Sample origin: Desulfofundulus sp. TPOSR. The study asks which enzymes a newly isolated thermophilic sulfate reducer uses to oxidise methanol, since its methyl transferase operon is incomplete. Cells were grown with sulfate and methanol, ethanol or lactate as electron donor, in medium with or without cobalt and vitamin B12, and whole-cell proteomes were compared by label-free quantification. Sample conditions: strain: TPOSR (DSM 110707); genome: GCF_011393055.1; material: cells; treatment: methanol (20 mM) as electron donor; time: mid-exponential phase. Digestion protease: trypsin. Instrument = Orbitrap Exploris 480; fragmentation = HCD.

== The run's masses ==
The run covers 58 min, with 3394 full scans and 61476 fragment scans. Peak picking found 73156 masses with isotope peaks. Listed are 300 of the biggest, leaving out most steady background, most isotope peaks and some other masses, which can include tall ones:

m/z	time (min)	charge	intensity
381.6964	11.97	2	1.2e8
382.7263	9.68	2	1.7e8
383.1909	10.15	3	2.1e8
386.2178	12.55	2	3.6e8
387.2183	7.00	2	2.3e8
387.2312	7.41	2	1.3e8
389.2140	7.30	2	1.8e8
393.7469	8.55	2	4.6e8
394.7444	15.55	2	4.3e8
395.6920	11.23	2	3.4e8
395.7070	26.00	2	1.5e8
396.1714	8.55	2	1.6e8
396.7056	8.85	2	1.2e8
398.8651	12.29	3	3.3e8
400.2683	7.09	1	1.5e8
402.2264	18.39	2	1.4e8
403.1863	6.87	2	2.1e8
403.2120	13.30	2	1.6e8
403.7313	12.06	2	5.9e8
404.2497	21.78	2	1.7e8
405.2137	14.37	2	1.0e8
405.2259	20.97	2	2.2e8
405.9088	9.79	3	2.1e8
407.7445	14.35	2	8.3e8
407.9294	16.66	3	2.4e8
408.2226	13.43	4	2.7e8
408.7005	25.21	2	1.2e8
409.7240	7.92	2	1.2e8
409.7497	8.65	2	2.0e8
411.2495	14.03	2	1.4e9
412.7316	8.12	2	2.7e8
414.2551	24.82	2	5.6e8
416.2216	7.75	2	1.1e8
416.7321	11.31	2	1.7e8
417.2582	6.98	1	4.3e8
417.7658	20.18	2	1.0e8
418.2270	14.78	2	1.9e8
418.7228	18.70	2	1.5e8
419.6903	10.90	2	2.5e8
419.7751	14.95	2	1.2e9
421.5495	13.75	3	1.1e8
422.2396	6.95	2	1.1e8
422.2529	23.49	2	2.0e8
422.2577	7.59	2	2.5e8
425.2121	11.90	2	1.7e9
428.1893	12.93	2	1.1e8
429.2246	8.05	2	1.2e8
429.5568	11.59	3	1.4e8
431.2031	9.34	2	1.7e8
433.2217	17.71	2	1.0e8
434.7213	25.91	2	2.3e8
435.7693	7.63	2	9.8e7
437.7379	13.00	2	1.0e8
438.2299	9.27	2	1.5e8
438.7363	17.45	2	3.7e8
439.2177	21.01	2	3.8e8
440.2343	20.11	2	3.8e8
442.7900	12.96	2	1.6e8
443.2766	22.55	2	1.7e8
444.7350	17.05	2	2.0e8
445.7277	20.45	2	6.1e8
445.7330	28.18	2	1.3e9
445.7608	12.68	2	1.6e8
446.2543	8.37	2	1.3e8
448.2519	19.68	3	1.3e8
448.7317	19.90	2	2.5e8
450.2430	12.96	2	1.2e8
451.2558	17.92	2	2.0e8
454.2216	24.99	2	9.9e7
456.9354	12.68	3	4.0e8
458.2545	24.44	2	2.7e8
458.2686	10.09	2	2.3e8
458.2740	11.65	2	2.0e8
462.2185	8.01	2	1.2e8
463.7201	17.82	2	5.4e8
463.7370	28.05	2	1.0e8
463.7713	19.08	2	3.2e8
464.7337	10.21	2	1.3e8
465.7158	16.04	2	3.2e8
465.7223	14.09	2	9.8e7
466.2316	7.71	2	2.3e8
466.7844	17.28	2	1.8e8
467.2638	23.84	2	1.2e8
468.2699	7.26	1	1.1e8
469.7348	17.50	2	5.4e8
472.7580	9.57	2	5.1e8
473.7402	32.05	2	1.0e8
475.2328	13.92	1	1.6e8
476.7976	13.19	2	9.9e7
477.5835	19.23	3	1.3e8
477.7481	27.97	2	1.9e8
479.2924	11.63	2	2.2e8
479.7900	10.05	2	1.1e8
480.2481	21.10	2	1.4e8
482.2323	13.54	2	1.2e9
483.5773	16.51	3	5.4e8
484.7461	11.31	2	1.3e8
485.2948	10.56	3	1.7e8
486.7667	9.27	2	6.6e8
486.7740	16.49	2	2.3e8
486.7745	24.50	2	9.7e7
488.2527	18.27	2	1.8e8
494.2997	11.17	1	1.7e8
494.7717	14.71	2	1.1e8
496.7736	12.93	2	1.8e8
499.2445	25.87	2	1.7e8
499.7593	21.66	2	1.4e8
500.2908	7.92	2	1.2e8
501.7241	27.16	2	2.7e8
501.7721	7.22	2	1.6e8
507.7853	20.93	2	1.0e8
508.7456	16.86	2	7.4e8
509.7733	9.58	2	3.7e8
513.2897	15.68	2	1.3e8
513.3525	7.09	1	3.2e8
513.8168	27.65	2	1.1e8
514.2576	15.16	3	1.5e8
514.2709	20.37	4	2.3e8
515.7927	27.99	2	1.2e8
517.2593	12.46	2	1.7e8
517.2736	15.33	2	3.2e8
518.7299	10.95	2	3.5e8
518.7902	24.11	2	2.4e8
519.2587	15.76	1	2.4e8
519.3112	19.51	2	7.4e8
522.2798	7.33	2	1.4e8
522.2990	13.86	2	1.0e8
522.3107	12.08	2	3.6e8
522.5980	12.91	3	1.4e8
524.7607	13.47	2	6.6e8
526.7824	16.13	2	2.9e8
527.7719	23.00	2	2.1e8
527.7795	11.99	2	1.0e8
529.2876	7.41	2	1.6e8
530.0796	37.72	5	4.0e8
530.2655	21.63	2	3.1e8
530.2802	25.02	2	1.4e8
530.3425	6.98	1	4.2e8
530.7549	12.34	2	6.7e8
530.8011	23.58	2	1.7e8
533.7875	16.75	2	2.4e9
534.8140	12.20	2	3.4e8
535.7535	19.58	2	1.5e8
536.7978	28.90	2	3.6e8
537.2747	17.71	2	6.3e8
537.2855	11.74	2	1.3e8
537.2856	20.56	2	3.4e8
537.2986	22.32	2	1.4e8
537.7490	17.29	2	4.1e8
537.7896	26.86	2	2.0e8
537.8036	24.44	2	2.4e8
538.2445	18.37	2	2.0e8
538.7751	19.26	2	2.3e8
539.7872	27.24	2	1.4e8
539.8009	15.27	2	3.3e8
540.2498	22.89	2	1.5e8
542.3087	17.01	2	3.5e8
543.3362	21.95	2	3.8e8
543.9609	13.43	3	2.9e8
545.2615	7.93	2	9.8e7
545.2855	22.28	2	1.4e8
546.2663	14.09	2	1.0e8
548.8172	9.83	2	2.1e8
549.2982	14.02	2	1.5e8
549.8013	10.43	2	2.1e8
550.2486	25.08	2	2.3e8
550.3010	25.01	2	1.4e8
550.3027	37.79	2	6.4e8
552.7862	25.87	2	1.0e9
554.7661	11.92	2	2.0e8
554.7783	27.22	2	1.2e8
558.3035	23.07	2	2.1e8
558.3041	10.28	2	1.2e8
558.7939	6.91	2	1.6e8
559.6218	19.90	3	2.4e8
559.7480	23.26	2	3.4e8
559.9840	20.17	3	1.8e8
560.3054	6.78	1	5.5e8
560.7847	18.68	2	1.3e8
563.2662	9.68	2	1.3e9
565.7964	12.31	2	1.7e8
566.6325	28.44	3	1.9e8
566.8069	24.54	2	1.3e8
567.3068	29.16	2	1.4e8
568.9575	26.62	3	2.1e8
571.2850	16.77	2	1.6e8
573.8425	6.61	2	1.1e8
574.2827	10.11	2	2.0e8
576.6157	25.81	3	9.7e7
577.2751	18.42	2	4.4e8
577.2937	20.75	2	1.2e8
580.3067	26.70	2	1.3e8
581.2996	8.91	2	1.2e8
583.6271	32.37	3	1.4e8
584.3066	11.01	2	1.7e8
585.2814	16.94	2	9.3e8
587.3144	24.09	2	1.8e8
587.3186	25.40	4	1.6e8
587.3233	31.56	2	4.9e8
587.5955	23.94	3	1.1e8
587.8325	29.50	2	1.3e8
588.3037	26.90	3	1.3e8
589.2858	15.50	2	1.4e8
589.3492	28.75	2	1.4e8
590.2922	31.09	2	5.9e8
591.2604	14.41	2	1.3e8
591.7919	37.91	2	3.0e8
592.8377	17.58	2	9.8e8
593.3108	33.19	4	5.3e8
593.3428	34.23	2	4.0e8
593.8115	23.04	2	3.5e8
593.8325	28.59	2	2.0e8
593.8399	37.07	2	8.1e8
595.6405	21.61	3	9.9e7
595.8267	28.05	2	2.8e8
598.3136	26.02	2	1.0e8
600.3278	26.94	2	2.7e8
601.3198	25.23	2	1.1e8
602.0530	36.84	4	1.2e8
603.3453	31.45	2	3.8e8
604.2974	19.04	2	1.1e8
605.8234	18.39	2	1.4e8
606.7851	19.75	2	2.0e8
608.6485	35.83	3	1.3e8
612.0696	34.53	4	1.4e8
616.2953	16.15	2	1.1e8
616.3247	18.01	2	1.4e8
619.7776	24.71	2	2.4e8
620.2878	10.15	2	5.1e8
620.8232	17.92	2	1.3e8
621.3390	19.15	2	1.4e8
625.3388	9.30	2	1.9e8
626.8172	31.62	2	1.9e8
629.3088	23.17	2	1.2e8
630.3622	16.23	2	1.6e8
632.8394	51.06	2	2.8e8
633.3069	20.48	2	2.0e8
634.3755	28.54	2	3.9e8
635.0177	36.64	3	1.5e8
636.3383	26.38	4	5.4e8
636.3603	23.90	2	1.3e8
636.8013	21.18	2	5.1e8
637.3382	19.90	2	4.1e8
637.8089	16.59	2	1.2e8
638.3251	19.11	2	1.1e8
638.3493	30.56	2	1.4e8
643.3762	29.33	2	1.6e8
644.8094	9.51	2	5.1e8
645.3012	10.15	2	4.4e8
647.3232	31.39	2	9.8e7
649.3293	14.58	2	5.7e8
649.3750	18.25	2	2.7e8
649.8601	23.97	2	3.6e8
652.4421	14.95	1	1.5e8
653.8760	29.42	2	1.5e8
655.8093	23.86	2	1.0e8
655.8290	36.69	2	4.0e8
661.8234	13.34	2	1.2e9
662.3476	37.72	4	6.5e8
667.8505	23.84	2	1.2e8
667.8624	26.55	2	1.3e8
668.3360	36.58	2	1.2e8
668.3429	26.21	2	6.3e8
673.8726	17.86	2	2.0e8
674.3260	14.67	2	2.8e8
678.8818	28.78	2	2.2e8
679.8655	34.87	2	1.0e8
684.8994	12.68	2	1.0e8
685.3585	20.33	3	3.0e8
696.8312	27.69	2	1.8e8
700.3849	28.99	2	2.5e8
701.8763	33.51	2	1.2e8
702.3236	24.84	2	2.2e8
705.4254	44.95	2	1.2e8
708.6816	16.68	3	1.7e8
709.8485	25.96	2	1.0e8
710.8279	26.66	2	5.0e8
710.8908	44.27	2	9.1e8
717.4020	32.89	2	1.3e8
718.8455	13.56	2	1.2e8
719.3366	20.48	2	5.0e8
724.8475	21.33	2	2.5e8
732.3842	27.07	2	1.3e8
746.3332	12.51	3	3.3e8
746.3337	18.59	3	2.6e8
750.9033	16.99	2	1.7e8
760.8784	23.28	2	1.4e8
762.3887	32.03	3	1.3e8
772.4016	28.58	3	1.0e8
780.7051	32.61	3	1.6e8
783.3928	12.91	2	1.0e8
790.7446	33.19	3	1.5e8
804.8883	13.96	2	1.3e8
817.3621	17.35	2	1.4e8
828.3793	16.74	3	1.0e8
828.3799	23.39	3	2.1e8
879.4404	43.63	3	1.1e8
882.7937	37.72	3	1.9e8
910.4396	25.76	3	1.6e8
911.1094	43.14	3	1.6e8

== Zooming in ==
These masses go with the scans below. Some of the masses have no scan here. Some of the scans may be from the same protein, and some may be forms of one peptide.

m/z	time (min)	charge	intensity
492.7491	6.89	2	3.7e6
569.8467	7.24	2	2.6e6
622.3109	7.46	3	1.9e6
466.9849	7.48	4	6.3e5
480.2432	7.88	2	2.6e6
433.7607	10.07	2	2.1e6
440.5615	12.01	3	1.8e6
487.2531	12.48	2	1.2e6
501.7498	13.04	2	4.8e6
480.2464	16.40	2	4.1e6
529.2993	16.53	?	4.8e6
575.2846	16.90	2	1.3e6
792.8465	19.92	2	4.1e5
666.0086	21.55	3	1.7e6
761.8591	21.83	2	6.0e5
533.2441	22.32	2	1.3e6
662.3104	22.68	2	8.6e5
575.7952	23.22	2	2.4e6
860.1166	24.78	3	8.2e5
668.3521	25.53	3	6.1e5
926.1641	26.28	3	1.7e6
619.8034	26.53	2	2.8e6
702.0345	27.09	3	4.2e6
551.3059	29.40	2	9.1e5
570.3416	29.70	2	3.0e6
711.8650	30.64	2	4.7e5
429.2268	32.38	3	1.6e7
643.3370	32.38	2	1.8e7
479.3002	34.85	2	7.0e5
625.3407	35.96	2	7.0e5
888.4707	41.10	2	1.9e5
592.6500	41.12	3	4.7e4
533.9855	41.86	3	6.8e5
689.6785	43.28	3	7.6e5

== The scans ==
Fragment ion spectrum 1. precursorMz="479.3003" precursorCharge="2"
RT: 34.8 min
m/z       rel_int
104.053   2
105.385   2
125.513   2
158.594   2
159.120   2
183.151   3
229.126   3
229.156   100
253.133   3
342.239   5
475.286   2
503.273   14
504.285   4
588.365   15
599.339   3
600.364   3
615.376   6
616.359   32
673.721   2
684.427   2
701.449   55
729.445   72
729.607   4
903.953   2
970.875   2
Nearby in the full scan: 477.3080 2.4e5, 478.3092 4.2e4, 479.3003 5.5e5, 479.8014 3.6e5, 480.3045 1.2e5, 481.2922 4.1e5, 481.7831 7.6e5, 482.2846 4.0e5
Fragment ions: {"y2 +PL": 229.156, "y3 +L": 342.239, "b4": 503.273, "b5 +I": 616.359, "b6 +L": 729.445, "b5-NH3": 599.339, "a5": 588.365, "a6": 701.449}
Putative peptide: RFQAILPL - 60%
Protein: DNA gyrase subunit B (gyrB, A0A1M6D121, Desulfofundulus thermosubterraneus), if the peptide is right

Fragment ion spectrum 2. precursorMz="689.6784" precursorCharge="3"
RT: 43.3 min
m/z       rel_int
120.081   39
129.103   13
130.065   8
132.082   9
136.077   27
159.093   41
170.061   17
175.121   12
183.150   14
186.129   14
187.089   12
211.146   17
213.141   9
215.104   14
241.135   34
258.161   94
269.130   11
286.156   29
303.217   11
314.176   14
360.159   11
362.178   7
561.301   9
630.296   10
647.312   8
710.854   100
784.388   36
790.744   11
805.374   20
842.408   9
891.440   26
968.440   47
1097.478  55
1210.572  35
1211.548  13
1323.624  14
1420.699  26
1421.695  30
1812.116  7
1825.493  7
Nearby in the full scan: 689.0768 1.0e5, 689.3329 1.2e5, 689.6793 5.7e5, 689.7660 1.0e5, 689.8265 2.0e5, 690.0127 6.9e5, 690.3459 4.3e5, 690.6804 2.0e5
Fragment ions: {"y1 +R": 175.121, "y2 +K": 303.217, "y4 +EE": 561.301, "y6 +DE": 805.374, "y7 +Y": 968.440, "y8 +E": 1097.478, "y9 +L": 1210.572, "y10 +L": 1323.624, "y11 +P": 1420.699, "y11^2": 710.854, "y12^2 +F": 784.388, "y14^2 +VD": 891.440, "b2 +WV": 286.156, "b5 +VDF": 647.312, "a2": 258.161, "internal-PL-CO": 183.150, "internal-PL": 211.146, "internal-VD": 215.104, "internal-DFP": 360.159, "imm(F)": 120.081, "imm(Y)": 136.077, "imm(W)": 159.093, "y11 13C": 1421.695}
Putative peptide: WVVDFPLLEYDEEEKR - 99%
Protein: Aspartate--tRNA(Asp/Asn) ligase (aspS, A0A1M6IE55, Desulfofundulus thermosubterraneus)

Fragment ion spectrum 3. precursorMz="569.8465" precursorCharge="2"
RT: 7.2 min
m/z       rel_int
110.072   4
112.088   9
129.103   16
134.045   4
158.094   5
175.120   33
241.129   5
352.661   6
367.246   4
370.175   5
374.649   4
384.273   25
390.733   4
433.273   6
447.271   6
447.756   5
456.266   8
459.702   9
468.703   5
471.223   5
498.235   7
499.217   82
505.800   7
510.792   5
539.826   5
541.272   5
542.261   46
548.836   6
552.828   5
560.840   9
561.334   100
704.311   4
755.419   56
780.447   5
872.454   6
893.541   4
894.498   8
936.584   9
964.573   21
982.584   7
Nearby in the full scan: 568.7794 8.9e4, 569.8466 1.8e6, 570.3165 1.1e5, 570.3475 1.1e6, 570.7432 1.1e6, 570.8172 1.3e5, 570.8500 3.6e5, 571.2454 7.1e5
Fragment ions: {"y1 +R": 175.120, "y8": 755.419, "y9^2 +R": 456.266, "y10^2 +V": 505.800, "b3 +KVR": 384.273, "b8": 780.447, "b8^2": 390.733, "b9 +I": 893.541, "b9^2": 447.271, "b10 +A": 964.573, "y1-NH3": 158.094, "y9-NH3": 894.498, "y9-NH3^2": 447.756, "b3-NH3": 367.246, "a10": 936.584, "precursor-H2O^2": 560.840, "precursor-NH3^2": 561.334, "imm(R-NH3)": 112.088}
Putative peptide: KVRPGAGNIAR - 99%
Protein: Nicotinate-nucleotide--dimethylbenzimidazole phosphoribosyltransferase (cobT, A0A1M6EZJ1, Desulfofundulus thermosubterraneus)

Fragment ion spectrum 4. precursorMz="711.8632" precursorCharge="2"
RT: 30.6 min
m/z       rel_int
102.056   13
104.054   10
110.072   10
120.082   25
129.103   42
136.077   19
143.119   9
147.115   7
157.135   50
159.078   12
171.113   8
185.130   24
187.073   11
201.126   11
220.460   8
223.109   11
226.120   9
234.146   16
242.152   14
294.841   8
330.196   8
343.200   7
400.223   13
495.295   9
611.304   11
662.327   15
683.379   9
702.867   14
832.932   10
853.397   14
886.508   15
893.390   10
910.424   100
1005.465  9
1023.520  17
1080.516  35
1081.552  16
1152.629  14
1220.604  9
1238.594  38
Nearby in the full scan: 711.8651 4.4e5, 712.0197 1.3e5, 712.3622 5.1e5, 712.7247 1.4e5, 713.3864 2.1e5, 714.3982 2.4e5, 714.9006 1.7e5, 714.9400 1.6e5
Fragment ions: {"y1 +K": 147.115, "y2 +S": 234.146, "y7": 853.397, "y8 +G": 910.424, "y9 +I": 1023.520, "y10 +G": 1080.516, "y12 +GT": 1238.594, "b2 +AL": 185.130, "b3 +G": 242.152, "b4 +T": 343.200, "b5 +G": 400.223, "y1-H2O": 129.103, "y8-NH3": 893.390, "y12-H2O": 1220.604, "b6-H2O": 495.295, "a2": 157.135, "precursor-H2O^2": 702.867, "internal-LG-CO": 143.119, "internal-GT": 159.078, "internal-LG": 171.113, "internal-GE": 187.073, "internal-IS": 201.126, "imm(E)": 102.056, "imm(F)": 120.082}
Putative peptide: ALGTGIGEDFDISK - 50%; else ALGTGIGEDFDLSK - 50%
I/L variants: identical fragment masses.
Protein: DNA gyrase subunit B (gyrB, A0A1M6D121, Desulfofundulus thermosubterraneus)

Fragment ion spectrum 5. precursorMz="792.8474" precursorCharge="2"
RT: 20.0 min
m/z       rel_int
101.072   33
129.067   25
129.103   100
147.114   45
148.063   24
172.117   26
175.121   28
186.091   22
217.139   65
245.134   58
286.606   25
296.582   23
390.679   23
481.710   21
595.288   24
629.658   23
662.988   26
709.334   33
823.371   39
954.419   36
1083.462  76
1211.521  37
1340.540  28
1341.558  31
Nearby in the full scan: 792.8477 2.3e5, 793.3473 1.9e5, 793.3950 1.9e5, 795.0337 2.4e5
Fragment ions: {"y1 +E": 148.063, "y5": 595.288, "y6 +N": 709.334, "y7 +N": 823.371, "y8 +M": 954.419, "y9 +E": 1083.462, "y10 +Q": 1211.521, "b2 +ML": 245.134, "a2": 217.139, "internal-GA": 129.067, "imm(Q)": 101.072}
Putative peptide: MLEQEMNNRYGAE - 99%
Protein: DNA gyrase subunit B (gyrB, A0A1M6D121, Desulfofundulus thermosubterraneus)

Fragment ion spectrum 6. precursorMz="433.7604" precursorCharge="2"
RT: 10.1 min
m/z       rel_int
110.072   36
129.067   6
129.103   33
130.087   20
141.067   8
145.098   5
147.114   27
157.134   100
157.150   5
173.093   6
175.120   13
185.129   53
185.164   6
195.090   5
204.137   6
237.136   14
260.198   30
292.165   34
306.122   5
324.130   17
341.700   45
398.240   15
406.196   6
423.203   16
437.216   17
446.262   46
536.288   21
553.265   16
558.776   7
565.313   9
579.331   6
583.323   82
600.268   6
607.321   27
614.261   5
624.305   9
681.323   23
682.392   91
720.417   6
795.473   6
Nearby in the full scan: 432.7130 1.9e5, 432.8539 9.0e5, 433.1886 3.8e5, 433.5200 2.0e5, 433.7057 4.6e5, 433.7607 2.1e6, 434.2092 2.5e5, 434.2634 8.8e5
Fragment ions: {"y1 +K": 147.114, "y2 +L": 260.198, "y4 +GE": 446.262, "y5 +H": 583.323, "y5^2": 292.165, "y6 +V": 682.392, "y6^2": 341.700, "y7 +I": 795.473, "y7^2": 398.240, "b2 +AI": 185.129, "b6": 607.321, "y1-H2O": 129.103, "y1-NH3": 130.087, "y5-H2O": 565.313, "a2": 157.134, "a6": 579.331, "internal-HG": 195.090, "internal-VH": 237.136, "internal-HGE-H2O": 306.122, "internal-HGE": 324.130, "internal-VHGE": 423.203, "internal-HGEL": 437.216, "imm(H)": 110.072}
Putative peptide: AIVHGELK - 99%
Protein: Acetoin utilization deacetylase AcuC (SAMN02745219_00449, A0A1M6BMN4, Desulfofundulus thermosubterraneus)

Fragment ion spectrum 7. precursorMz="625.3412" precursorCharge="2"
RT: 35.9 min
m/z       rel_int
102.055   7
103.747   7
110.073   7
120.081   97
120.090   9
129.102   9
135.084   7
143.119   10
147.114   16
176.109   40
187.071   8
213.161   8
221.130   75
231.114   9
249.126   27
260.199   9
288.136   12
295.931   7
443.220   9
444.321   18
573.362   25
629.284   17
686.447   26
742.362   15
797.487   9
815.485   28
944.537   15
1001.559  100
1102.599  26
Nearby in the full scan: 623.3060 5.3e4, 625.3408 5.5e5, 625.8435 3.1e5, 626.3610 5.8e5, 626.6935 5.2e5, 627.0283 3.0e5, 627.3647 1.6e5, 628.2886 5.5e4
Fragment ions: {"y1 +K": 147.114, "y2 +L": 260.199, "y4 +AI": 444.321, "y5 +E": 573.362, "y6 +I": 686.447, "y7 +E": 815.485, "y8 +E": 944.537, "y9 +G": 1001.559, "y10 +T": 1102.599, "b2 +FT": 249.126, "y1-H2O": 129.102, "y7-H2O": 797.487, "b2-H2O": 231.114, "b3-H2O": 288.136, "a2": 221.130, "internal-GE": 187.071, "internal-EIEA": 443.220, "imm(E)": 102.055, "imm(F)": 120.081}
Putative peptide: FTGEEIEAILK - 99%
Protein: Aspartate--tRNA(Asp/Asn) ligase (aspS, A0A1M6IE55, Desulfofundulus thermosubterraneus)

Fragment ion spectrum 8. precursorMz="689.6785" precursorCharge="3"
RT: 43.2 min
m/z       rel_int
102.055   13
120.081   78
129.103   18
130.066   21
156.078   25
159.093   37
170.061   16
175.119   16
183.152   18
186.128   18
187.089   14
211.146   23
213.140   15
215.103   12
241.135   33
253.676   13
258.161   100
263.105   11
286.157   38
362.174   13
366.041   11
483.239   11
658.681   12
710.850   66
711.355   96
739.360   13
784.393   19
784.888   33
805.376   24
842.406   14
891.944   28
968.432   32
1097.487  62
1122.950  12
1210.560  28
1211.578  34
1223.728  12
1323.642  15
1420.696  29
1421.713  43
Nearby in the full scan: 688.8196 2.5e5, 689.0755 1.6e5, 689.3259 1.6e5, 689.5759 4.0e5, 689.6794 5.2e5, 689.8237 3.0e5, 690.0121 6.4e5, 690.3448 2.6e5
Same precursor as scan 2 and at about the same time. The peaks in common include that scan's y6, y7, y8, y9, y10, y11, y11^2 and y12^2.
Fragment ions: {"y1 +R": 175.119, "y6": 805.376, "y7 +Y": 968.432, "y8 +E": 1097.487, "y9 +L": 1210.560, "y10 +L": 1323.642, "y11 +P": 1420.696, "y11^2": 710.850, "y12^2 +F": 784.393, "b2 +WV": 286.157, "a2": 258.161, "internal-PL": 211.146, "internal-VD": 215.103, "internal-DF": 263.105, "internal-VDF": 362.174, "imm(E)": 102.055, "imm(F)": 120.081, "imm(W)": 159.093, "y11^2 13C": 711.355, "y12^2 13C": 784.888}
Putative peptide: WVVDFPLLEYDEEEKR - 99%
Protein: Aspartate--tRNA(Asp/Asn) ligase (aspS, A0A1M6IE55, Desulfofundulus thermosubterraneus)

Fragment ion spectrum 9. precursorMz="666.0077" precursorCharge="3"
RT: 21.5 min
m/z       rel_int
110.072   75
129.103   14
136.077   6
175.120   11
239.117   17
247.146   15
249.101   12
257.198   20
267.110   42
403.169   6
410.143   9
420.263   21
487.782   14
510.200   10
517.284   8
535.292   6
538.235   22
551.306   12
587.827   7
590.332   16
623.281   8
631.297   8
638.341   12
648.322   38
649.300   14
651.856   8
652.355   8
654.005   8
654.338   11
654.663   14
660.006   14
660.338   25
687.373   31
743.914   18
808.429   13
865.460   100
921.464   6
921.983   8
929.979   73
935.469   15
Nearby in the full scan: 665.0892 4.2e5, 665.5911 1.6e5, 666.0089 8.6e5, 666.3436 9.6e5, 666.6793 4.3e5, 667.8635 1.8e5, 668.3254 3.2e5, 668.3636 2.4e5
Fragment ions: {"y1 +R": 175.120, "y9^2": 487.782, "y11^2 +AE": 587.827, "y12^2 +Q": 651.856, "y13^2 +A": 687.373, "y14^2 +I": 743.914, "y15^2 +E": 808.429, "y16^2 +N": 865.460, "y17^2 +E": 929.979, "b2 +HE": 267.110, "b4 +NE": 510.200, "b5 +I": 623.281, "y17-NH3^2": 921.464, "b2-H2O": 249.101, "a2": 239.117, "precursor-H2O^3": 660.006, "precursor-NH3^3": 660.338, "internal-FV": 247.146, "imm(H)": 110.072, "y12^2 13C": 652.355}
Putative peptide: HENEIAQAEAATGRPFVR - 99%
Protein: Cysteine--tRNA ligase (cysS, A0A1M6G3N2, Desulfofundulus thermosubterraneus)

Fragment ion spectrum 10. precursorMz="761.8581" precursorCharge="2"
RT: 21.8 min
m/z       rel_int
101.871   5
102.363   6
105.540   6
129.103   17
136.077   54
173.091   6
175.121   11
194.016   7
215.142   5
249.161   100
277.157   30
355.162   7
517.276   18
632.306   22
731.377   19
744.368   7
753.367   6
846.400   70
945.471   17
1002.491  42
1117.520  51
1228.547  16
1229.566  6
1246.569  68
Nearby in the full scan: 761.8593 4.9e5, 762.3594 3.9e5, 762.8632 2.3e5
Fragment ions: {"y1 +R": 175.121, "y4 +ENV": 517.276, "y5 +D": 632.306, "y6 +V": 731.377, "y7 +D": 846.400, "y8 +V": 945.471, "y9 +G": 1002.491, "y10 +D": 1117.520, "y11 +E": 1246.569, "b2 +YI": 277.157, "y11-H2O": 1228.547, "a2": 249.161, "imm(Y)": 136.077}
Putative peptide: YIEDGVDVDENVR - 99%
Protein: Aspartate--tRNA(Asp/Asn) ligase (aspS, A0A1M6IE55, Desulfofundulus thermosubterraneus)

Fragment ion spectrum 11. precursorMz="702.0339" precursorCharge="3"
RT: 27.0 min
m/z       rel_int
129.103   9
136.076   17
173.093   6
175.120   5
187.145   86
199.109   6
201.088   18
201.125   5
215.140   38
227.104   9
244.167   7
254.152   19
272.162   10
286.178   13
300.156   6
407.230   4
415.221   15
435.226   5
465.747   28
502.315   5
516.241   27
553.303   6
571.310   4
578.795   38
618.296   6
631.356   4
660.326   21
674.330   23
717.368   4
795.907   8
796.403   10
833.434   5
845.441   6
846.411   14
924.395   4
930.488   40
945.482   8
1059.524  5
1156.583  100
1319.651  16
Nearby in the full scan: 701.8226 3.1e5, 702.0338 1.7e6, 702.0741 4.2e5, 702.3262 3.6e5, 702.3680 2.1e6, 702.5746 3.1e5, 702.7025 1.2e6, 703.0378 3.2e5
Fragment ions: {"y1 +R": 175.120, "y4 +AQK": 502.315, "y5 +E": 631.356, "y7 +MA": 833.434, "y8 +P": 930.488, "y8^2": 465.747, "y9 +E": 1059.524, "y10 +P": 1156.583, "y10^2": 578.795, "y11 +Y": 1319.651, "y11^2": 660.326, "y14^2 +GTL": 795.907, "y15^2 +V": 845.441, "y17^2 +AE": 945.482, "b2 +TI": 215.140, "b3 +A": 286.178, "b4 +E": 415.221, "b6 +VG": 571.310, "b6-H2O": 553.303, "a2": 187.145, "internal-AE-CO": 173.093, "internal-PE-CO": 199.109, "internal-AE": 201.088, "internal-PE": 227.104, "internal-GTL-H2O": 254.152, "internal-GTL": 272.162, "internal-AEV": 300.156, "internal-GTLY": 435.226, "imm(Y)": 136.076, "y14^2 13C": 796.403}
Putative peptide: TIAEVGTLYPEPMAEAQKR - 99%
Protein: Nicotinate-nucleotide--dimethylbenzimidazole phosphoribosyltransferase (cobT, A0A1M6EZJ1, Desulfofundulus thermosubterraneus)

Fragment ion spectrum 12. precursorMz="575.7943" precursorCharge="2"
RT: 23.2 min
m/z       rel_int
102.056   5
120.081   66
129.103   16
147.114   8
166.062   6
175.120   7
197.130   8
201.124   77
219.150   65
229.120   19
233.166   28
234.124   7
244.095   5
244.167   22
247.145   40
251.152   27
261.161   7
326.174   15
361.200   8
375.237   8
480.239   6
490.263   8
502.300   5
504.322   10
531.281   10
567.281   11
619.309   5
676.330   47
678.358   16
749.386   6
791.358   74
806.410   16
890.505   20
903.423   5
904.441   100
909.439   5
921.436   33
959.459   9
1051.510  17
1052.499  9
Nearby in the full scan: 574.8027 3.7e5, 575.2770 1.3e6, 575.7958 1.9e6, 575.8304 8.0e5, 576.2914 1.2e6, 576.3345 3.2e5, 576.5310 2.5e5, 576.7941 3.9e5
Fragment ions: {"y1 +R": 175.120, "y3 +VT": 375.237, "y4 +D": 490.263, "y5 +E": 619.309, "y6 +G": 676.330, "y7 +D": 791.358, "y8 +L": 904.441, "y9 +F": 1051.510, "b2 +VF": 247.145, "a2": 219.150, "precursor-NH3^2": 567.281, "internal-VT": 201.124, "internal-LD": 229.120, "internal-FL-CO": 233.166, "internal-FL": 261.161, "imm(E)": 102.056, "imm(F)": 120.081}
Putative peptide: VFLDGEDVTR - 99%
Protein: Cytidylate kinase (cmk, A0A1M6HHF0, Desulfofundulus thermosubterraneus)

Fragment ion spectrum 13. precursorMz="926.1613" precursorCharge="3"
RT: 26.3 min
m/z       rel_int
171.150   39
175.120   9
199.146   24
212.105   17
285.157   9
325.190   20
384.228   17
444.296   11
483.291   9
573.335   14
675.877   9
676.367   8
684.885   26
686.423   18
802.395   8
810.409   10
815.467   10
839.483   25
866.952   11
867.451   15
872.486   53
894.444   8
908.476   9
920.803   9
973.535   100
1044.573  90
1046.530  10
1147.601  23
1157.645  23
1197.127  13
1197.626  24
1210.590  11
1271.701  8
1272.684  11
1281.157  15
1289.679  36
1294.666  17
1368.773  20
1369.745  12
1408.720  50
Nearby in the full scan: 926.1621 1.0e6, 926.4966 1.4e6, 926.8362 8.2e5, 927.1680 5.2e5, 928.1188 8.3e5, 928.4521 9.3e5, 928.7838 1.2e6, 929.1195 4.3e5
Fragment ions: {"y1 +R": 175.120, "y4 +VVA": 444.296, "y5 +E": 573.335, "y6 +I": 686.423, "y7 +E": 815.467, "y8 +G": 872.486, "y9 +T": 973.535, "y10 +A": 1044.573, "y11 +L": 1157.645, "y12 +N": 1271.701, "y13 +P": 1368.773, "y13^2": 684.885, "y22^2": 1147.601, "y23^2 +V": 1197.127, "y25^2 +GQ": 1289.679, "b2 +VV": 199.146, "b4 +GQ": 384.228, "b5 +V": 483.291, "b8 +EAR": 839.483, "b13": 1294.666, "b14 +N": 1408.720, "b16^2 +PN": 810.409, "b17^2 +L": 866.952, "y13-H2O^2": 675.877, "y13-NH3^2": 676.367, "y25-NH3^2": 1281.157, "a2": 171.150, "internal-NP": 212.105, "internal-VGQ": 285.157, "internal-PNL": 325.190, "b17^2 13C": 867.451, "y23^2 13C": 1197.626}
Putative peptide: VVGQVEARPAGTENPNLATGEIEVVAR - 99%
Protein: Aspartate--tRNA(Asp/Asn) ligase (aspS, A0A1M6IE55, Desulfofundulus thermosubterraneus)

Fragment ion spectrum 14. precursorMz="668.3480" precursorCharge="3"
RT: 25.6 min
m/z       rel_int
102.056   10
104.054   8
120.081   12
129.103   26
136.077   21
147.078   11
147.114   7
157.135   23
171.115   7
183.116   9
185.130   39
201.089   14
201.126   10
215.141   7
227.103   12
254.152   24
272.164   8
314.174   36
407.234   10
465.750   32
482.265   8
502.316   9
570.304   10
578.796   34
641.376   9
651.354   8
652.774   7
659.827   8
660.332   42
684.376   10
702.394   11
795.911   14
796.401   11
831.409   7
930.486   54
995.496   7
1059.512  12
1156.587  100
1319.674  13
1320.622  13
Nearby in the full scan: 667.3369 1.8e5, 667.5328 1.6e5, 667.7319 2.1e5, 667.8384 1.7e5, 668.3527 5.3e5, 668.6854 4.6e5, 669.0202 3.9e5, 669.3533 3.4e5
Compared with scan 11, this peptide measures about 101.06 Da lighter. The peaks in common include scan 11's y4, y8, y8^2, y10, y10^2, y11, y11^2 and y14^2.
Fragment ions: {"y4": 502.316, "y6 +AE": 702.394, "y8 +PM": 930.486, "y8^2": 465.750, "y10 +PE": 1156.587, "y10^2": 578.796, "y11 +Y": 1319.674, "y11^2": 660.332, "y14^2 +GTL": 795.911, "b2 +IA": 185.130, "b3 +E": 314.174, "y6-H2O": 684.376, "a2": 157.135, "internal-AE": 201.089, "internal-TL": 215.141, "internal-PE": 227.103, "internal-GTL-H2O": 254.152, "internal-GTL": 272.164, "imm(E)": 102.056, "imm(M)": 104.054, "imm(Y)": 136.077}
Putative peptide: IAEVGTLYPEPMAEAQKR - 99%
Protein: Nicotinate-nucleotide--dimethylbenzimidazole phosphoribosyltransferase (cobT, A0A1M6EZJ1, Desulfofundulus thermosubterraneus)

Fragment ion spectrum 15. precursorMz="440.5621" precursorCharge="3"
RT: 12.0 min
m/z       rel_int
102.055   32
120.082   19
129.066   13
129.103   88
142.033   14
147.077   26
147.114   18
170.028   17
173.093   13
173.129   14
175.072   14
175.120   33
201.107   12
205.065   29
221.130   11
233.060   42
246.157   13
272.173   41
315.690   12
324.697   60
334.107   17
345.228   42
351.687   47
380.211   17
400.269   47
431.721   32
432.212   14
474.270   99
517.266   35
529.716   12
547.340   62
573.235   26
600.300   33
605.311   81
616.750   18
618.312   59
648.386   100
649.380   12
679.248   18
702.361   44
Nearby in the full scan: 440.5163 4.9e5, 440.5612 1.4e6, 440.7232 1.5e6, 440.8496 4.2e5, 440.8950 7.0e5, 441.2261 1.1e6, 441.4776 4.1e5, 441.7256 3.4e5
Fragment ions: {"y1 +R": 175.120, "y2 +A": 246.157, "y3 +V": 345.228, "y4 +E": 474.270, "y5 +M": 605.311, "y6 +P": 702.361, "y6^2": 351.687, "b5": 517.266, "b6 +T": 618.312, "b6-H2O": 600.300, "imm(E)": 102.055}
Putative peptide: KTATDTPMEVAR - 99%
Protein: Formiminotetrahydrofolate cyclodeaminase (SAMN02745219_02209, A0A1M6I5P9, Desulfofundulus thermosubterraneus)

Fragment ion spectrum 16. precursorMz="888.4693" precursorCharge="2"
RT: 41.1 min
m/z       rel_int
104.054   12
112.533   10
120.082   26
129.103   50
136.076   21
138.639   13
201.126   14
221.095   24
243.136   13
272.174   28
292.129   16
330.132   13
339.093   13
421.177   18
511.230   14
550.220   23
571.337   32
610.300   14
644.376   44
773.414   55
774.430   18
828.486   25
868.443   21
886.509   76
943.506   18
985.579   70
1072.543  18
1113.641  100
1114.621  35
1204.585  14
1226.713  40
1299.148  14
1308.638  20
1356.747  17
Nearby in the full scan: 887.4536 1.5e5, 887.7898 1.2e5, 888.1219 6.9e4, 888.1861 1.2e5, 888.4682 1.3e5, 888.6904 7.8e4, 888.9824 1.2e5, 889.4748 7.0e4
Fragment ions: {"y6": 644.376, "y7 +E": 773.414, "y8 +L": 886.509, "y9 +V": 985.579, "y10 +Q": 1113.641, "y11 +I": 1226.713, "b2 +YG": 221.095, "b3 +A": 292.129, "b4 +E": 421.177, "b5 +E": 550.220, "internal-EI": 243.136, "internal-AEE": 330.132, "imm(Y)": 136.076}
Putative peptide: YGAEEIQVLEGLEAVR - 99%
Protein: DNA gyrase subunit B (gyrB, A0A1M6D121, Desulfofundulus thermosubterraneus)

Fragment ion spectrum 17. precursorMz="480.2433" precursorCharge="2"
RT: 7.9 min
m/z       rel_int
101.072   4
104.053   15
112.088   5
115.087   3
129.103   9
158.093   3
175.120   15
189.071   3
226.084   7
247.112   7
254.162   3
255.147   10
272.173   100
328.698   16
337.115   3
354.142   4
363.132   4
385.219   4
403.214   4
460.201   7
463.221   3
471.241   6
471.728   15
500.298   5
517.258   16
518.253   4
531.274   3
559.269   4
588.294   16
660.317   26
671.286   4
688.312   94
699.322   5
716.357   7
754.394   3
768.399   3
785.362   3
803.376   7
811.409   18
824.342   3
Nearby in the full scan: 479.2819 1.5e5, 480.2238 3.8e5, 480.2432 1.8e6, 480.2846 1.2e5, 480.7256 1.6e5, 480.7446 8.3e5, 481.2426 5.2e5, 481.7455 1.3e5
Fragment ions: {"y1 +R": 175.120, "y2 +P": 272.173, "y5^2 +RVE": 328.698, "b2 +MG": 189.071, "b4 +DR": 460.201, "b5 +V": 559.269, "b6 +E": 688.312, "b7 +P": 785.362, "y1-NH3": 158.093, "y2-H2O": 254.162, "y2-NH3": 255.147, "y6-NH3": 754.394, "y7-NH3": 811.409, "b6-NH3": 671.286, "a5": 531.274, "a6": 660.317, "precursor-H2O^2": 471.241, "precursor-NH3^2": 471.728, "internal-RVE": 385.219, "imm(M)": 104.053, "imm(R-NH3)": 112.088}
Putative peptide: MGDRVEPR - 99%
Protein: DNA gyrase subunit B (gyrB, A0A1M6D121, Desulfofundulus thermosubterraneus)

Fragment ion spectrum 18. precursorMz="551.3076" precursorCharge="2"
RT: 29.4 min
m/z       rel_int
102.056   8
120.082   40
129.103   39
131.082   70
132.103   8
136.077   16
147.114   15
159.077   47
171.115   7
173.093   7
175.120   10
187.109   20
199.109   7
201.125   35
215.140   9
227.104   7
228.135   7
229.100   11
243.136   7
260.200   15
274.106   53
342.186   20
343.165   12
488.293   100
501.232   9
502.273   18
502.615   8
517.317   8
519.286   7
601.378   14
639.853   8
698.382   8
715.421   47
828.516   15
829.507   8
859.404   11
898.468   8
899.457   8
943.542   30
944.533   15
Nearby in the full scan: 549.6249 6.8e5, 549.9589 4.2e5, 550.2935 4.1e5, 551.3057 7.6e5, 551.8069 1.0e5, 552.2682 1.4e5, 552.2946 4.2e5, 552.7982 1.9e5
Fragment ions: {"y1 +K": 147.114, "y2 +I": 260.200, "y4 +PM": 488.293, "y5 +I": 601.378, "y6 +N": 715.421, "y7 +I": 828.516, "y8 +D": 943.542, "b2 +SA": 159.077, "b3 +D": 274.106, "b5 +IN": 501.232, "y1-H2O": 129.103, "a2": 131.082, "internal-IN": 228.135, "internal-PM": 229.100, "internal-IPM": 342.186, "internal-DIN": 343.165}
Putative peptide: SADINIPMIK - 99%
Protein: Formiminotetrahydrofolate cyclodeaminase (SAMN02745219_02209, A0A1M6I5P9, Desulfofundulus thermosubterraneus)

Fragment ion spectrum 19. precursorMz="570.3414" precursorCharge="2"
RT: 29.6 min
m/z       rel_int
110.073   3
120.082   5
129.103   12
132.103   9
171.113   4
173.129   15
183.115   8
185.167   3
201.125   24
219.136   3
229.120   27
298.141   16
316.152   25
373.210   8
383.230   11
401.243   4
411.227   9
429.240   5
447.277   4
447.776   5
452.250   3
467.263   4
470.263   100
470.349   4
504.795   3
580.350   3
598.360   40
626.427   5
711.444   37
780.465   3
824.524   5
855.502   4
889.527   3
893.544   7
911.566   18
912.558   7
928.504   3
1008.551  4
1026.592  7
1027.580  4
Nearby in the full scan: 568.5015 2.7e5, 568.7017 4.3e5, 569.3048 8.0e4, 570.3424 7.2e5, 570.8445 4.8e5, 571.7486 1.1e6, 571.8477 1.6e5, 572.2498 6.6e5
Fragment ions: {"y1 +L": 132.103, "y2 +S": 219.136, "y4 +PG": 373.210, "y5 +P": 470.263, "y6 +K": 598.360, "y7 +I": 711.444, "y8 +L": 824.524, "y9 +S": 911.566, "y10 +D": 1026.592, "b2 +LD": 229.120, "b3 +S": 316.152, "b4 +L": 429.240, "b10^2": 504.795, "y5-H2O": 452.250, "y6-H2O": 580.350, "y9-H2O": 893.544, "y9-H2O^2": 447.277, "y9-NH3^2": 447.776, "b3-H2O": 298.141, "b4-H2O": 411.227, "a2": 201.125, "a4": 401.243}
Putative peptide: LDSLIKPPGSL - 99%
Protein: Nicotinate-nucleotide--dimethylbenzimidazole phosphoribosyltransferase (cobT, A0A1M6EZJ1, Desulfofundulus thermosubterraneus)

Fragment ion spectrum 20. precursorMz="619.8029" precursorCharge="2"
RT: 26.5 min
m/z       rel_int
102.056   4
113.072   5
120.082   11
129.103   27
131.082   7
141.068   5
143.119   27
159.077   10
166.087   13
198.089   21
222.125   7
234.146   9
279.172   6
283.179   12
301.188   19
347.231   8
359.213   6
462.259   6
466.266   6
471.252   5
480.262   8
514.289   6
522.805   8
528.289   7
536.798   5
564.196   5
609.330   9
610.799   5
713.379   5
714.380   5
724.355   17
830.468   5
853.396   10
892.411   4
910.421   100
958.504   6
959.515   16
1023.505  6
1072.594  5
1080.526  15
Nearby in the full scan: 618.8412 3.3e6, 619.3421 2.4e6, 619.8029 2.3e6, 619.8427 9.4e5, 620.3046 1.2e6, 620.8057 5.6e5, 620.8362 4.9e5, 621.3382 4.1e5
Fragment ions: {"y2 +SK": 234.146, "y3 +I": 347.231, "y4 +D": 462.259, "y5 +F": 609.330, "y6 +D": 724.355, "y7 +E": 853.396, "y8 +G": 910.421, "y9 +I": 1023.505, "y10 +G": 1080.526, "b2 +GT": 159.077, "y1-H2O": 129.103, "y8-H2O": 892.411, "b2-H2O": 141.068, "b3-H2O": 198.089, "a2": 131.082, "precursor-H2O^2": 610.799, "imm(E)": 102.056, "imm(F)": 120.082}
Putative peptide: GTGIGEDFDISK - 50%; else GTGIGEDFDLSK - 50%
I/L variants: identical fragment masses.
Protein: DNA gyrase subunit B (gyrB, A0A1M6D121, Desulfofundulus thermosubterraneus)

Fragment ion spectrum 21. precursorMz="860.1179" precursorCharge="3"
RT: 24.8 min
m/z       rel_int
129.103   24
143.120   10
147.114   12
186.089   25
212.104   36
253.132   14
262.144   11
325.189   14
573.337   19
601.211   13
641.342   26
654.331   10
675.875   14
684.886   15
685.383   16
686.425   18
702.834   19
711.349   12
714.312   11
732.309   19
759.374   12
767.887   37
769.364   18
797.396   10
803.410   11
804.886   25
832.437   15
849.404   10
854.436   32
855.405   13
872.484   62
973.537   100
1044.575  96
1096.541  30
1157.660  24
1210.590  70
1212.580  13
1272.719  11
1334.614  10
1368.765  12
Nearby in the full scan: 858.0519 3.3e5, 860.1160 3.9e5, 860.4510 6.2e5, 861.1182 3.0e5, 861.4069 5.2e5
Relative to scan 13, the neutral mass is about 198.13 Da lighter. The peaks in common include that scan's y5, y6, y8, y9, y10, y11, y13 and y13^2. Shifted by that mass, divided by the ion's charge: scan 13's b8 to 641.342 (b6 here), b13 to 1096.541 (b11 here), b14 to 1210.590 (b12 here), b16^2 to 711.349 (b14^2 here), b17^2 to 767.887 (b15^2 here).
Fragment ions: {"y5": 573.337, "y6 +I": 686.425, "y8 +GE": 872.484, "y9 +T": 973.537, "y10 +A": 1044.575, "y11 +L": 1157.660, "y13 +PN": 1368.765, "y13^2": 684.886, "b2 +GQ": 186.089, "b6": 641.342, "b11": 1096.541, "b12 +N": 1210.590, "b13^2 +P": 654.331, "b14^2 +N": 711.349, "b15^2 +L": 767.887, "b16^2 +A": 803.410, "y13-H2O^2": 675.875, "b14-NH3^2": 702.834, "b15-NH3^2": 759.374, "precursor-NH3^3": 854.436, "internal-NP": 212.104, "internal-PNL": 325.189, "y13^2 13C": 685.383}
Putative peptide: GQVEARPAGTENPNLATGEIEVVAR - 90%
Protein: Aspartate--tRNA(Asp/Asn) ligase (aspS, A0A1M6IE55, Desulfofundulus thermosubterraneus)

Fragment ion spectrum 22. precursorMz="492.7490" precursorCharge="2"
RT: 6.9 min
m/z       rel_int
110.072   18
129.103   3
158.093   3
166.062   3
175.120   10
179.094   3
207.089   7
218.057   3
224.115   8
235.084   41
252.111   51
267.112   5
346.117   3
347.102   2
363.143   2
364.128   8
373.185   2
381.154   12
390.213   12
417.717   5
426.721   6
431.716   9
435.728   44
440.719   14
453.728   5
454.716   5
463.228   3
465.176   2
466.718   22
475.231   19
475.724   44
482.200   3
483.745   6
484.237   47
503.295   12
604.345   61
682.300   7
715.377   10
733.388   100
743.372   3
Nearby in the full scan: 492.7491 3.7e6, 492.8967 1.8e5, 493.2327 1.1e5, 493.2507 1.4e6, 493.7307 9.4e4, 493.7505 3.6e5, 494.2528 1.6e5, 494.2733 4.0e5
Fragment ions: {"y1 +R": 175.120, "y3 +SQ": 390.213, "y4 +L": 503.295, "y5 +T": 604.345, "y6 +E": 733.388, "y7^2 +H": 435.728, "b2 +NH": 252.111, "b3 +E": 381.154, "b4 +T": 482.200, "y1-NH3": 158.093, "y3-NH3": 373.185, "y6-H2O": 715.377, "y7-H2O^2": 426.721, "b2-NH3": 235.084, "b3-H2O": 363.143, "b3-NH3": 364.128, "b4-NH3": 465.176, "a2": 224.115, "precursor-H2O^2": 483.745, "precursor-NH3^2": 484.237, "internal-HE": 267.112, "imm(H)": 110.072}
Putative peptide: NHETLSQR - 99%
Protein: DNA gyrase subunit B (gyrB, A0A1M6D121, Desulfofundulus thermosubterraneus)

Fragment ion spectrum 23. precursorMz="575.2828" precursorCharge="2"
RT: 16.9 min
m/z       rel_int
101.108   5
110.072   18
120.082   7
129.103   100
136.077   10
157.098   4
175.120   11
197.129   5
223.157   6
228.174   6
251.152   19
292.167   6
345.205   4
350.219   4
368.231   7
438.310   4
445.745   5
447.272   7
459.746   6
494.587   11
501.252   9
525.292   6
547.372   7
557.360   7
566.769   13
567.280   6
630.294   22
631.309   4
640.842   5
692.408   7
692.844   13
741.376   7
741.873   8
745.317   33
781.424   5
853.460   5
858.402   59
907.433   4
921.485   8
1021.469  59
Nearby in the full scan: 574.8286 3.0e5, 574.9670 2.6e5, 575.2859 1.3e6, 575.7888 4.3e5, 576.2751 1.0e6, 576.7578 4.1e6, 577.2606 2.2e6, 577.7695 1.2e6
Fragment ions: {"y1 +R": 175.120, "y3 +YY": 501.252, "y4 +E": 630.294, "y5 +D": 745.317, "y6 +I": 858.402, "y7 +Y": 1021.469, "b2 +KY": 292.167, "b5-H2O": 631.309, "a1": 101.108, "precursor-NH3^2": 566.769, "imm(Y)": 136.077}
Putative peptide: KYIDEYYR - 90%
Protein: Cysteine--tRNA ligase (cysS, A0A1M6G3N2, Desulfofundulus thermosubterraneus)

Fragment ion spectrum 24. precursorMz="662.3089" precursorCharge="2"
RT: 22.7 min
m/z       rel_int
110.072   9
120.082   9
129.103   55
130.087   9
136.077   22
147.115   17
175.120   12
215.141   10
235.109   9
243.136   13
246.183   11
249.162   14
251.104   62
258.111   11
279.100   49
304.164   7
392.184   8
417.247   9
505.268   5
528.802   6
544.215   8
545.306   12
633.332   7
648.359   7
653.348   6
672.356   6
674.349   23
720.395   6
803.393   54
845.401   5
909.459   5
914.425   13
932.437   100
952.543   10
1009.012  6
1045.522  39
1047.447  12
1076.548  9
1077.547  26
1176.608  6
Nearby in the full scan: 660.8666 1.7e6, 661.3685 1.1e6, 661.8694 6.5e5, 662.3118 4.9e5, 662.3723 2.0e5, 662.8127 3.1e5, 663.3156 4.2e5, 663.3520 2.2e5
Fragment ions: {"y1 +R": 175.120, "y2 +E": 304.164, "y3 +L": 417.247, "y4 +Q": 545.306, "y5 +E": 674.349, "y6 +E": 803.393, "y7 +E": 932.437, "y8 +I": 1045.522, "b2 +DY": 279.100, "b3 +I": 392.184, "y7-H2O": 914.425, "a2": 251.104, "internal-IE-CO": 215.141, "internal-IE": 243.136, "internal-EQ": 258.111, "imm(Y)": 136.077}
Putative peptide: DYIEEEQLER - 99%
Protein: Acetoin utilization deacetylase AcuC (SAMN02745219_00449, A0A1M6BMN4, Desulfofundulus thermosubterraneus)

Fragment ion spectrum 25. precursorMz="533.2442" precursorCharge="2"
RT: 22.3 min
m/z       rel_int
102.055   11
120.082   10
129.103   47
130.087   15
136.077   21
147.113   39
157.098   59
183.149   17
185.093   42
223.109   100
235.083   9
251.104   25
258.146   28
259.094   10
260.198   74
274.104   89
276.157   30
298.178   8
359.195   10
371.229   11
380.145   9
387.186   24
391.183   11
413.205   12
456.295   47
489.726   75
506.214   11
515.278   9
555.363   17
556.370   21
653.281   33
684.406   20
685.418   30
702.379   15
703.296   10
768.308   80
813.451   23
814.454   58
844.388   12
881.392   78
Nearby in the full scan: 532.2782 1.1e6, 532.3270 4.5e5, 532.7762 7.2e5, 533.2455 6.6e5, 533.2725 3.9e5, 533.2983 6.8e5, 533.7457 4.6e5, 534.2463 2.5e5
Fragment ions: {"y1 +K": 147.113, "y2 +E": 276.157, "y3 +D": 391.183, "y4 +D": 506.214, "y5 +F": 653.281, "y6 +D": 768.308, "y7 +L": 881.392, "y8^2 +P": 489.726, "b2 +SP": 185.093, "b3 +L": 298.178, "b4 +D": 413.205, "y1-H2O": 129.103, "y1-NH3": 130.087, "y2-H2O": 258.146, "a2": 157.098, "internal-PLDFDD": 703.296, "imm(E)": 102.055, "imm(F)": 120.082}
Putative peptide: SPLDFDDEK - 99%
Protein: Cysteine--tRNA ligase (cysS, A0A1M6G3N2, Desulfofundulus thermosubterraneus)

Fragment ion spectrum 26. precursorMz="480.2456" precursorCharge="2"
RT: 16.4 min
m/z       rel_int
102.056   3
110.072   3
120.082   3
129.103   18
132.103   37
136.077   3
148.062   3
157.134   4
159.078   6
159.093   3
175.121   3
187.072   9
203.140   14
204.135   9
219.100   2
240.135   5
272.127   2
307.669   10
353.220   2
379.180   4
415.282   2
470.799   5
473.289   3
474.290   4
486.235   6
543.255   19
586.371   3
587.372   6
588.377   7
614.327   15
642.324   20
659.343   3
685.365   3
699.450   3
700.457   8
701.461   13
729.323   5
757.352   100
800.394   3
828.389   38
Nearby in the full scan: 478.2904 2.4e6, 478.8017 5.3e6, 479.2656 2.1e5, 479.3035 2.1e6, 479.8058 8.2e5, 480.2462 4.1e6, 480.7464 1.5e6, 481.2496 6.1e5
Fragment ions: {"y1 +L": 132.103, "y2 +A": 203.140, "b4": 486.235, "b5 +G": 543.255, "b6 +V": 642.324, "b7 +D": 757.352, "b7^2": 379.180, "b8 +A": 828.389, "a6": 614.327, "a8": 800.394, "internal-EG-CO": 159.078, "internal-EG": 187.072, "internal-GVD": 272.127, "imm(E)": 102.056}
Putative peptide: AREEGVDAL - 99%
Protein: Cysteine--tRNA ligase (cysS, A0A1M6G3N2, Desulfofundulus thermosubterraneus)

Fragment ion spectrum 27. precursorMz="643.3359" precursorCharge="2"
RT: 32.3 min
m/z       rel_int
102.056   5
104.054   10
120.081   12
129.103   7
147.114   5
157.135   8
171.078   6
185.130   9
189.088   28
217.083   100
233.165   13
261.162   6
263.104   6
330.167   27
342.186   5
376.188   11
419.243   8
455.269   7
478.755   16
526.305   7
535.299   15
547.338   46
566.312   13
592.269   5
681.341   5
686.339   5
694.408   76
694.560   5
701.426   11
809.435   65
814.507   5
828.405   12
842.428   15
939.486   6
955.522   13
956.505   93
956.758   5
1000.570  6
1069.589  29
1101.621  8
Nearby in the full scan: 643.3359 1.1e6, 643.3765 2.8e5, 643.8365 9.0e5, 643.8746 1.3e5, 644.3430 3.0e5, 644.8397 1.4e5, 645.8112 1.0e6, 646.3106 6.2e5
Fragment ions: {"y1 +K": 147.114, "y4 +PFR": 547.338, "y5 +F": 694.408, "y6 +D": 809.435, "y7 +F": 956.505, "y7^2": 478.755, "y8 +I": 1069.589, "y8^2": 535.299, "b2 +SE": 217.083, "b3 +I": 330.167, "b5 +FD": 592.269, "y1-H2O": 129.103, "y7-NH3": 939.486, "a2": 189.088, "internal-IF-CO": 233.165, "internal-IF": 261.162, "internal-FD": 263.104, "internal-IFD": 376.188, "imm(E)": 102.056, "imm(F)": 120.081}
Putative peptide: SEIFDFPFRK - 99%
Protein: Formiminotetrahydrofolate cyclodeaminase (SAMN02745219_02209, A0A1M6I5P9, Desulfofundulus thermosubterraneus)

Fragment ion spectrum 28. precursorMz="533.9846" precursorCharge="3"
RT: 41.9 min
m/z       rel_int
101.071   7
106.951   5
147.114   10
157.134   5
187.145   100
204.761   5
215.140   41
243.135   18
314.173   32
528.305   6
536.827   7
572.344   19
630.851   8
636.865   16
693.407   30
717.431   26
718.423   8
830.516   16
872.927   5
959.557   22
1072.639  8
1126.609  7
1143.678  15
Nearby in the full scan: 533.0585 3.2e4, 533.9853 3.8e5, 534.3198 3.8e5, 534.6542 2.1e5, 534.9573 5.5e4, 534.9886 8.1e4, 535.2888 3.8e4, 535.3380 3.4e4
Fragment ions: {"y1 +K": 147.114, "y6": 717.431, "y7 +I": 830.516, "y8 +E": 959.557, "y9 +L": 1072.639, "y9^2": 536.827, "y10 +A": 1143.678, "y10^2": 572.344, "y11^2 +E": 636.865, "y12^2 +L": 693.407, "b2 +TL": 215.140, "b5 +LEA": 528.305, "a2": 187.145, "internal-LE": 243.135, "internal-LEA": 314.173}
Putative peptide: TLLEALEITERLAK - 99%
Protein: Formiminotetrahydrofolate cyclodeaminase (SAMN02745219_02209, A0A1M6I5P9, Desulfofundulus thermosubterraneus)

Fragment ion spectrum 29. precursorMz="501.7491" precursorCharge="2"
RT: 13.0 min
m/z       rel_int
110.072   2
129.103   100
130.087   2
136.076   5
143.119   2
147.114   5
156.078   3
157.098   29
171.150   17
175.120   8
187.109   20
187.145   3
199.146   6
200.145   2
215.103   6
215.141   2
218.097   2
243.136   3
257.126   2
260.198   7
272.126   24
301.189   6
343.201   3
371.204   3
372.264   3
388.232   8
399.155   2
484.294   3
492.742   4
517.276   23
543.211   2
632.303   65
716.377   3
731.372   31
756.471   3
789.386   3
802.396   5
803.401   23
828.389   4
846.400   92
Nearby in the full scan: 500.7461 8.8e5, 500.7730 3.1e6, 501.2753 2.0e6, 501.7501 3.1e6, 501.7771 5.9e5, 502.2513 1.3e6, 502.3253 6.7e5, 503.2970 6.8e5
Compared with scan 10, the neutral mass is about 520.22 Da lighter. Recurring here: scan 10's y1, y4, y5, y6 and y7.
Fragment ions: {"y1 +R": 175.120, "y3 +NV": 388.232, "y4 +E": 517.276, "y5 +D": 632.303, "y6 +V": 731.372, "y7 +D": 846.400, "b2 +GV": 157.098, "b3 +D": 272.126, "y3-NH3": 371.204, "a2": 129.103, "precursor-H2O^2": 492.742, "internal-VD-CO": 187.109, "internal-VD": 215.103}
Putative peptide: GVDVDENVR - 99%
Protein: Aspartate--tRNA(Asp/Asn) ligase (aspS, A0A1M6IE55, Desulfofundulus thermosubterraneus)

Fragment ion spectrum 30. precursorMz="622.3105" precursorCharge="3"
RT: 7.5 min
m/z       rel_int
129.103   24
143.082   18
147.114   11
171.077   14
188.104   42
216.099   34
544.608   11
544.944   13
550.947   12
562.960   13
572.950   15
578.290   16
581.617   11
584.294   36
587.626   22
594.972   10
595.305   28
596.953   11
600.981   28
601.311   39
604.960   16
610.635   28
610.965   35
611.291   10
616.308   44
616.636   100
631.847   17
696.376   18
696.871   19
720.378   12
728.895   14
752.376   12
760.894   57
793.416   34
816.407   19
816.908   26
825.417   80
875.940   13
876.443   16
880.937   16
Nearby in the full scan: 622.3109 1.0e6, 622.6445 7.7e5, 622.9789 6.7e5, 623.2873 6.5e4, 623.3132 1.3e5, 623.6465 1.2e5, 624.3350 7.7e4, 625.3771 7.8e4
Fragment ions: {"y1 +K": 147.114, "y10^2": 631.847, "y11^2 +E": 696.376, "y12^2 +E": 760.894, "y13^2 +E": 825.417, "y14^2 +T": 875.940, "y14^3": 584.294, "b2 +NT": 216.099, "y1-H2O": 129.103, "y12-CH4SO^2": 728.895, "y12-NH3^2": 752.376, "y13-CH4SO^2": 793.416, "y13-H2O^2": 816.407, "y13-NH3^2": 816.908, "a2": 188.104, "precursor-CH4SO^3": 600.981, "precursor-H2O^3": 616.308, "precursor-NH3^3": 616.636, "precursor-CH4SO^3 13C": 601.311, "y14^2 13C": 876.443}
Putative peptide: NTEEEKAKRDELM[Oxidation]QK - 90%
Protein: Formiminotetrahydrofolate cyclodeaminase (SAMN02745219_02209, A0A1M6I5P9, Desulfofundulus thermosubterraneus)

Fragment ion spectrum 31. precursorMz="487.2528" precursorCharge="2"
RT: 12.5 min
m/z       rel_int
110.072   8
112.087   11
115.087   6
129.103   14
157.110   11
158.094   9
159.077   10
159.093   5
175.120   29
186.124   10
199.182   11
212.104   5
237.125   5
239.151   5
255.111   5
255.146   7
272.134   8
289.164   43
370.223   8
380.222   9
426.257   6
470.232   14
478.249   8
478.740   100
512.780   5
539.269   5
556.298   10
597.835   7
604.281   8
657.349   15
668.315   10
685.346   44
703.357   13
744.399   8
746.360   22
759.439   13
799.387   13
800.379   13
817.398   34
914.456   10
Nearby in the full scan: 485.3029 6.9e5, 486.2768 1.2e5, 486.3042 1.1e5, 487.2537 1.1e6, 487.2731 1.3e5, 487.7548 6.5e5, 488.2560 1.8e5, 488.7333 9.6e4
Fragment ions: {"y1 +R": 175.120, "y2 +N": 289.164, "y4 +WE": 604.281, "y5 +V": 703.357, "y6 +N": 817.398, "b3 +RNV": 370.223, "b4 +W": 556.298, "b5 +E": 685.346, "b6 +N": 799.387, "y1-H2O": 157.110, "y1-NH3": 158.094, "y2-NH3": 272.134, "y6-NH3": 800.379, "b4-NH3": 539.269, "b5-NH3": 668.315, "a5": 657.349, "precursor-H2O^2": 478.249, "precursor-NH3^2": 478.740, "imm(R-NH3)": 112.087, "imm(W)": 159.093}
Putative peptide: RNVWENR - 99%
Protein: Acetoin utilization deacetylase AcuC (SAMN02745219_00449, A0A1M6BMN4, Desulfofundulus thermosubterraneus)

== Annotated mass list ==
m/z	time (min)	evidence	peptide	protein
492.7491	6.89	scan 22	NHETLSQR	gyrB
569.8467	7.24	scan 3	KVRPGAGNIAR	cobT
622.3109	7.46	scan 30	NTEEEKAKRDELM[Oxidation]QK	Formiminotetrahydrofolate cyclodeaminase (A0A1M6I5P9)
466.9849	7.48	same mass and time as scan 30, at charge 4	NTEEEKAKRDELM[Oxidation]QK	Formiminotetrahydrofolate cyclodeaminase (A0A1M6I5P9)
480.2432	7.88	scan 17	MGDRVEPR	gyrB
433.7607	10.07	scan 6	AIVHGELK	Acetoin utilization deacetylase AcuC (A0A1M6BMN4)
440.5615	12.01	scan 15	KTATDTPMEVAR	Formiminotetrahydrofolate cyclodeaminase (A0A1M6I5P9)
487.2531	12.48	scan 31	RNVWENR	Acetoin utilization deacetylase AcuC (A0A1M6BMN4)
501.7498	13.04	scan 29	GVDVDENVR	aspS
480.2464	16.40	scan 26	AREEGVDAL	cysS
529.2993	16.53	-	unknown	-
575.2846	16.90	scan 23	KYIDEYYR	cysS
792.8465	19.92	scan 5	MLEQEMNNRYGAE	gyrB
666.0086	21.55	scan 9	HENEIAQAEAATGRPFVR	cysS
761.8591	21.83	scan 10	YIEDGVDVDENVR	aspS
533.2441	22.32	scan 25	SPLDFDDEK	cysS
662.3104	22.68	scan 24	DYIEEEQLER	Acetoin utilization deacetylase AcuC (A0A1M6BMN4)
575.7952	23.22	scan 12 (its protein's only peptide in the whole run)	VFLDGEDVTR	cmk (rests on one peptide)
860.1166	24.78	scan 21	GQVEARPAGTENPNLATGEIEVVAR	aspS
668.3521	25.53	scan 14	IAEVGTLYPEPMAEAQKR	cobT
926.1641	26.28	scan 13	VVGQVEARPAGTENPNLATGEIEVVAR	aspS
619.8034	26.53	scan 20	GTGIGEDFDISK (I or L uncertain)	gyrB
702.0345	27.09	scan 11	TIAEVGTLYPEPMAEAQKR	cobT
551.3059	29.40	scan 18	SADINIPMIK	Formiminotetrahydrofolate cyclodeaminase (A0A1M6I5P9)
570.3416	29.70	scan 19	LDSLIKPPGSL	cobT
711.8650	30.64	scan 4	ALGTGIGEDFDISK (I or L uncertain)	gyrB
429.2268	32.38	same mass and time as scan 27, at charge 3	SEIFDFPFRK	Formiminotetrahydrofolate cyclodeaminase (A0A1M6I5P9)
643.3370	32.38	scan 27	SEIFDFPFRK	Formiminotetrahydrofolate cyclodeaminase (A0A1M6I5P9)
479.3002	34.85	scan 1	RFQAILPL (uncertain)	gyrB, if the peptide is right
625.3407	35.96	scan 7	FTGEEIEAILK	aspS
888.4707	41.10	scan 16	YGAEEIQVLEGLEAVR	gyrB
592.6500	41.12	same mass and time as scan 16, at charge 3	YGAEEIQVLEGLEAVR	gyrB
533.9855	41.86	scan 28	TLLEALEITERLAK	Formiminotetrahydrofolate cyclodeaminase (A0A1M6I5P9)
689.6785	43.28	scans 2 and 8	WVVDFPLLEYDEEEKR	aspS

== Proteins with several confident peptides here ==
- Scans 2, 7, 8, 10, 13, 21 and 29: 6 peptides of Aspartate--tRNA(Asp/Asn) ligase (aspS, A0A1M6IE55, Desulfofundulus thermosubterraneus). These scans cover residues 80-106, 120-132, 378-388 and 435-450 of its 599 residues.
- Scans 3, 11, 14 and 19: 4 peptides of Nicotinate-nucleotide--dimethylbenzimidazole phosphoribosyltransferase (cobT, A0A1M6EZJ1, Desulfofundulus thermosubterraneus). These scans cover residues 6-35 and 128-138 of its 355 residues.
- Scans 4, 5, 16, 17, 20 and 22: 6 peptides of DNA gyrase subunit B (gyrB, A0A1M6D121, Desulfofundulus thermosubterraneus). These scans cover residues 1-25, 186-193, 476-489 and 613-620 of its 636 residues. Scan 1 may belong here too.
- Scans 6, 24 and 31: 3 peptides of Acetoin utilization deacetylase AcuC (SAMN02745219_00449, A0A1M6BMN4, Desulfofundulus thermosubterraneus). These scans cover residues 91-98, 325-331 and 357-366 of its 456 residues.
- Scans 9, 23, 25 and 26: 4 peptides of Cysteine--tRNA ligase (cysS, A0A1M6G3N2, Desulfofundulus thermosubterraneus). These scans cover residues 77-85, 90-97, 233-250 and 298-306 of its 483 residues.
- Scans 15, 18, 27, 28 and 30: 5 peptides of Formiminotetrahydrofolate cyclodeaminase (SAMN02745219_02209, A0A1M6I5P9, Desulfofundulus thermosubterraneus). These scans cover residues 2-11, 97-111, 114-139 and 166-175 of its 210 residues.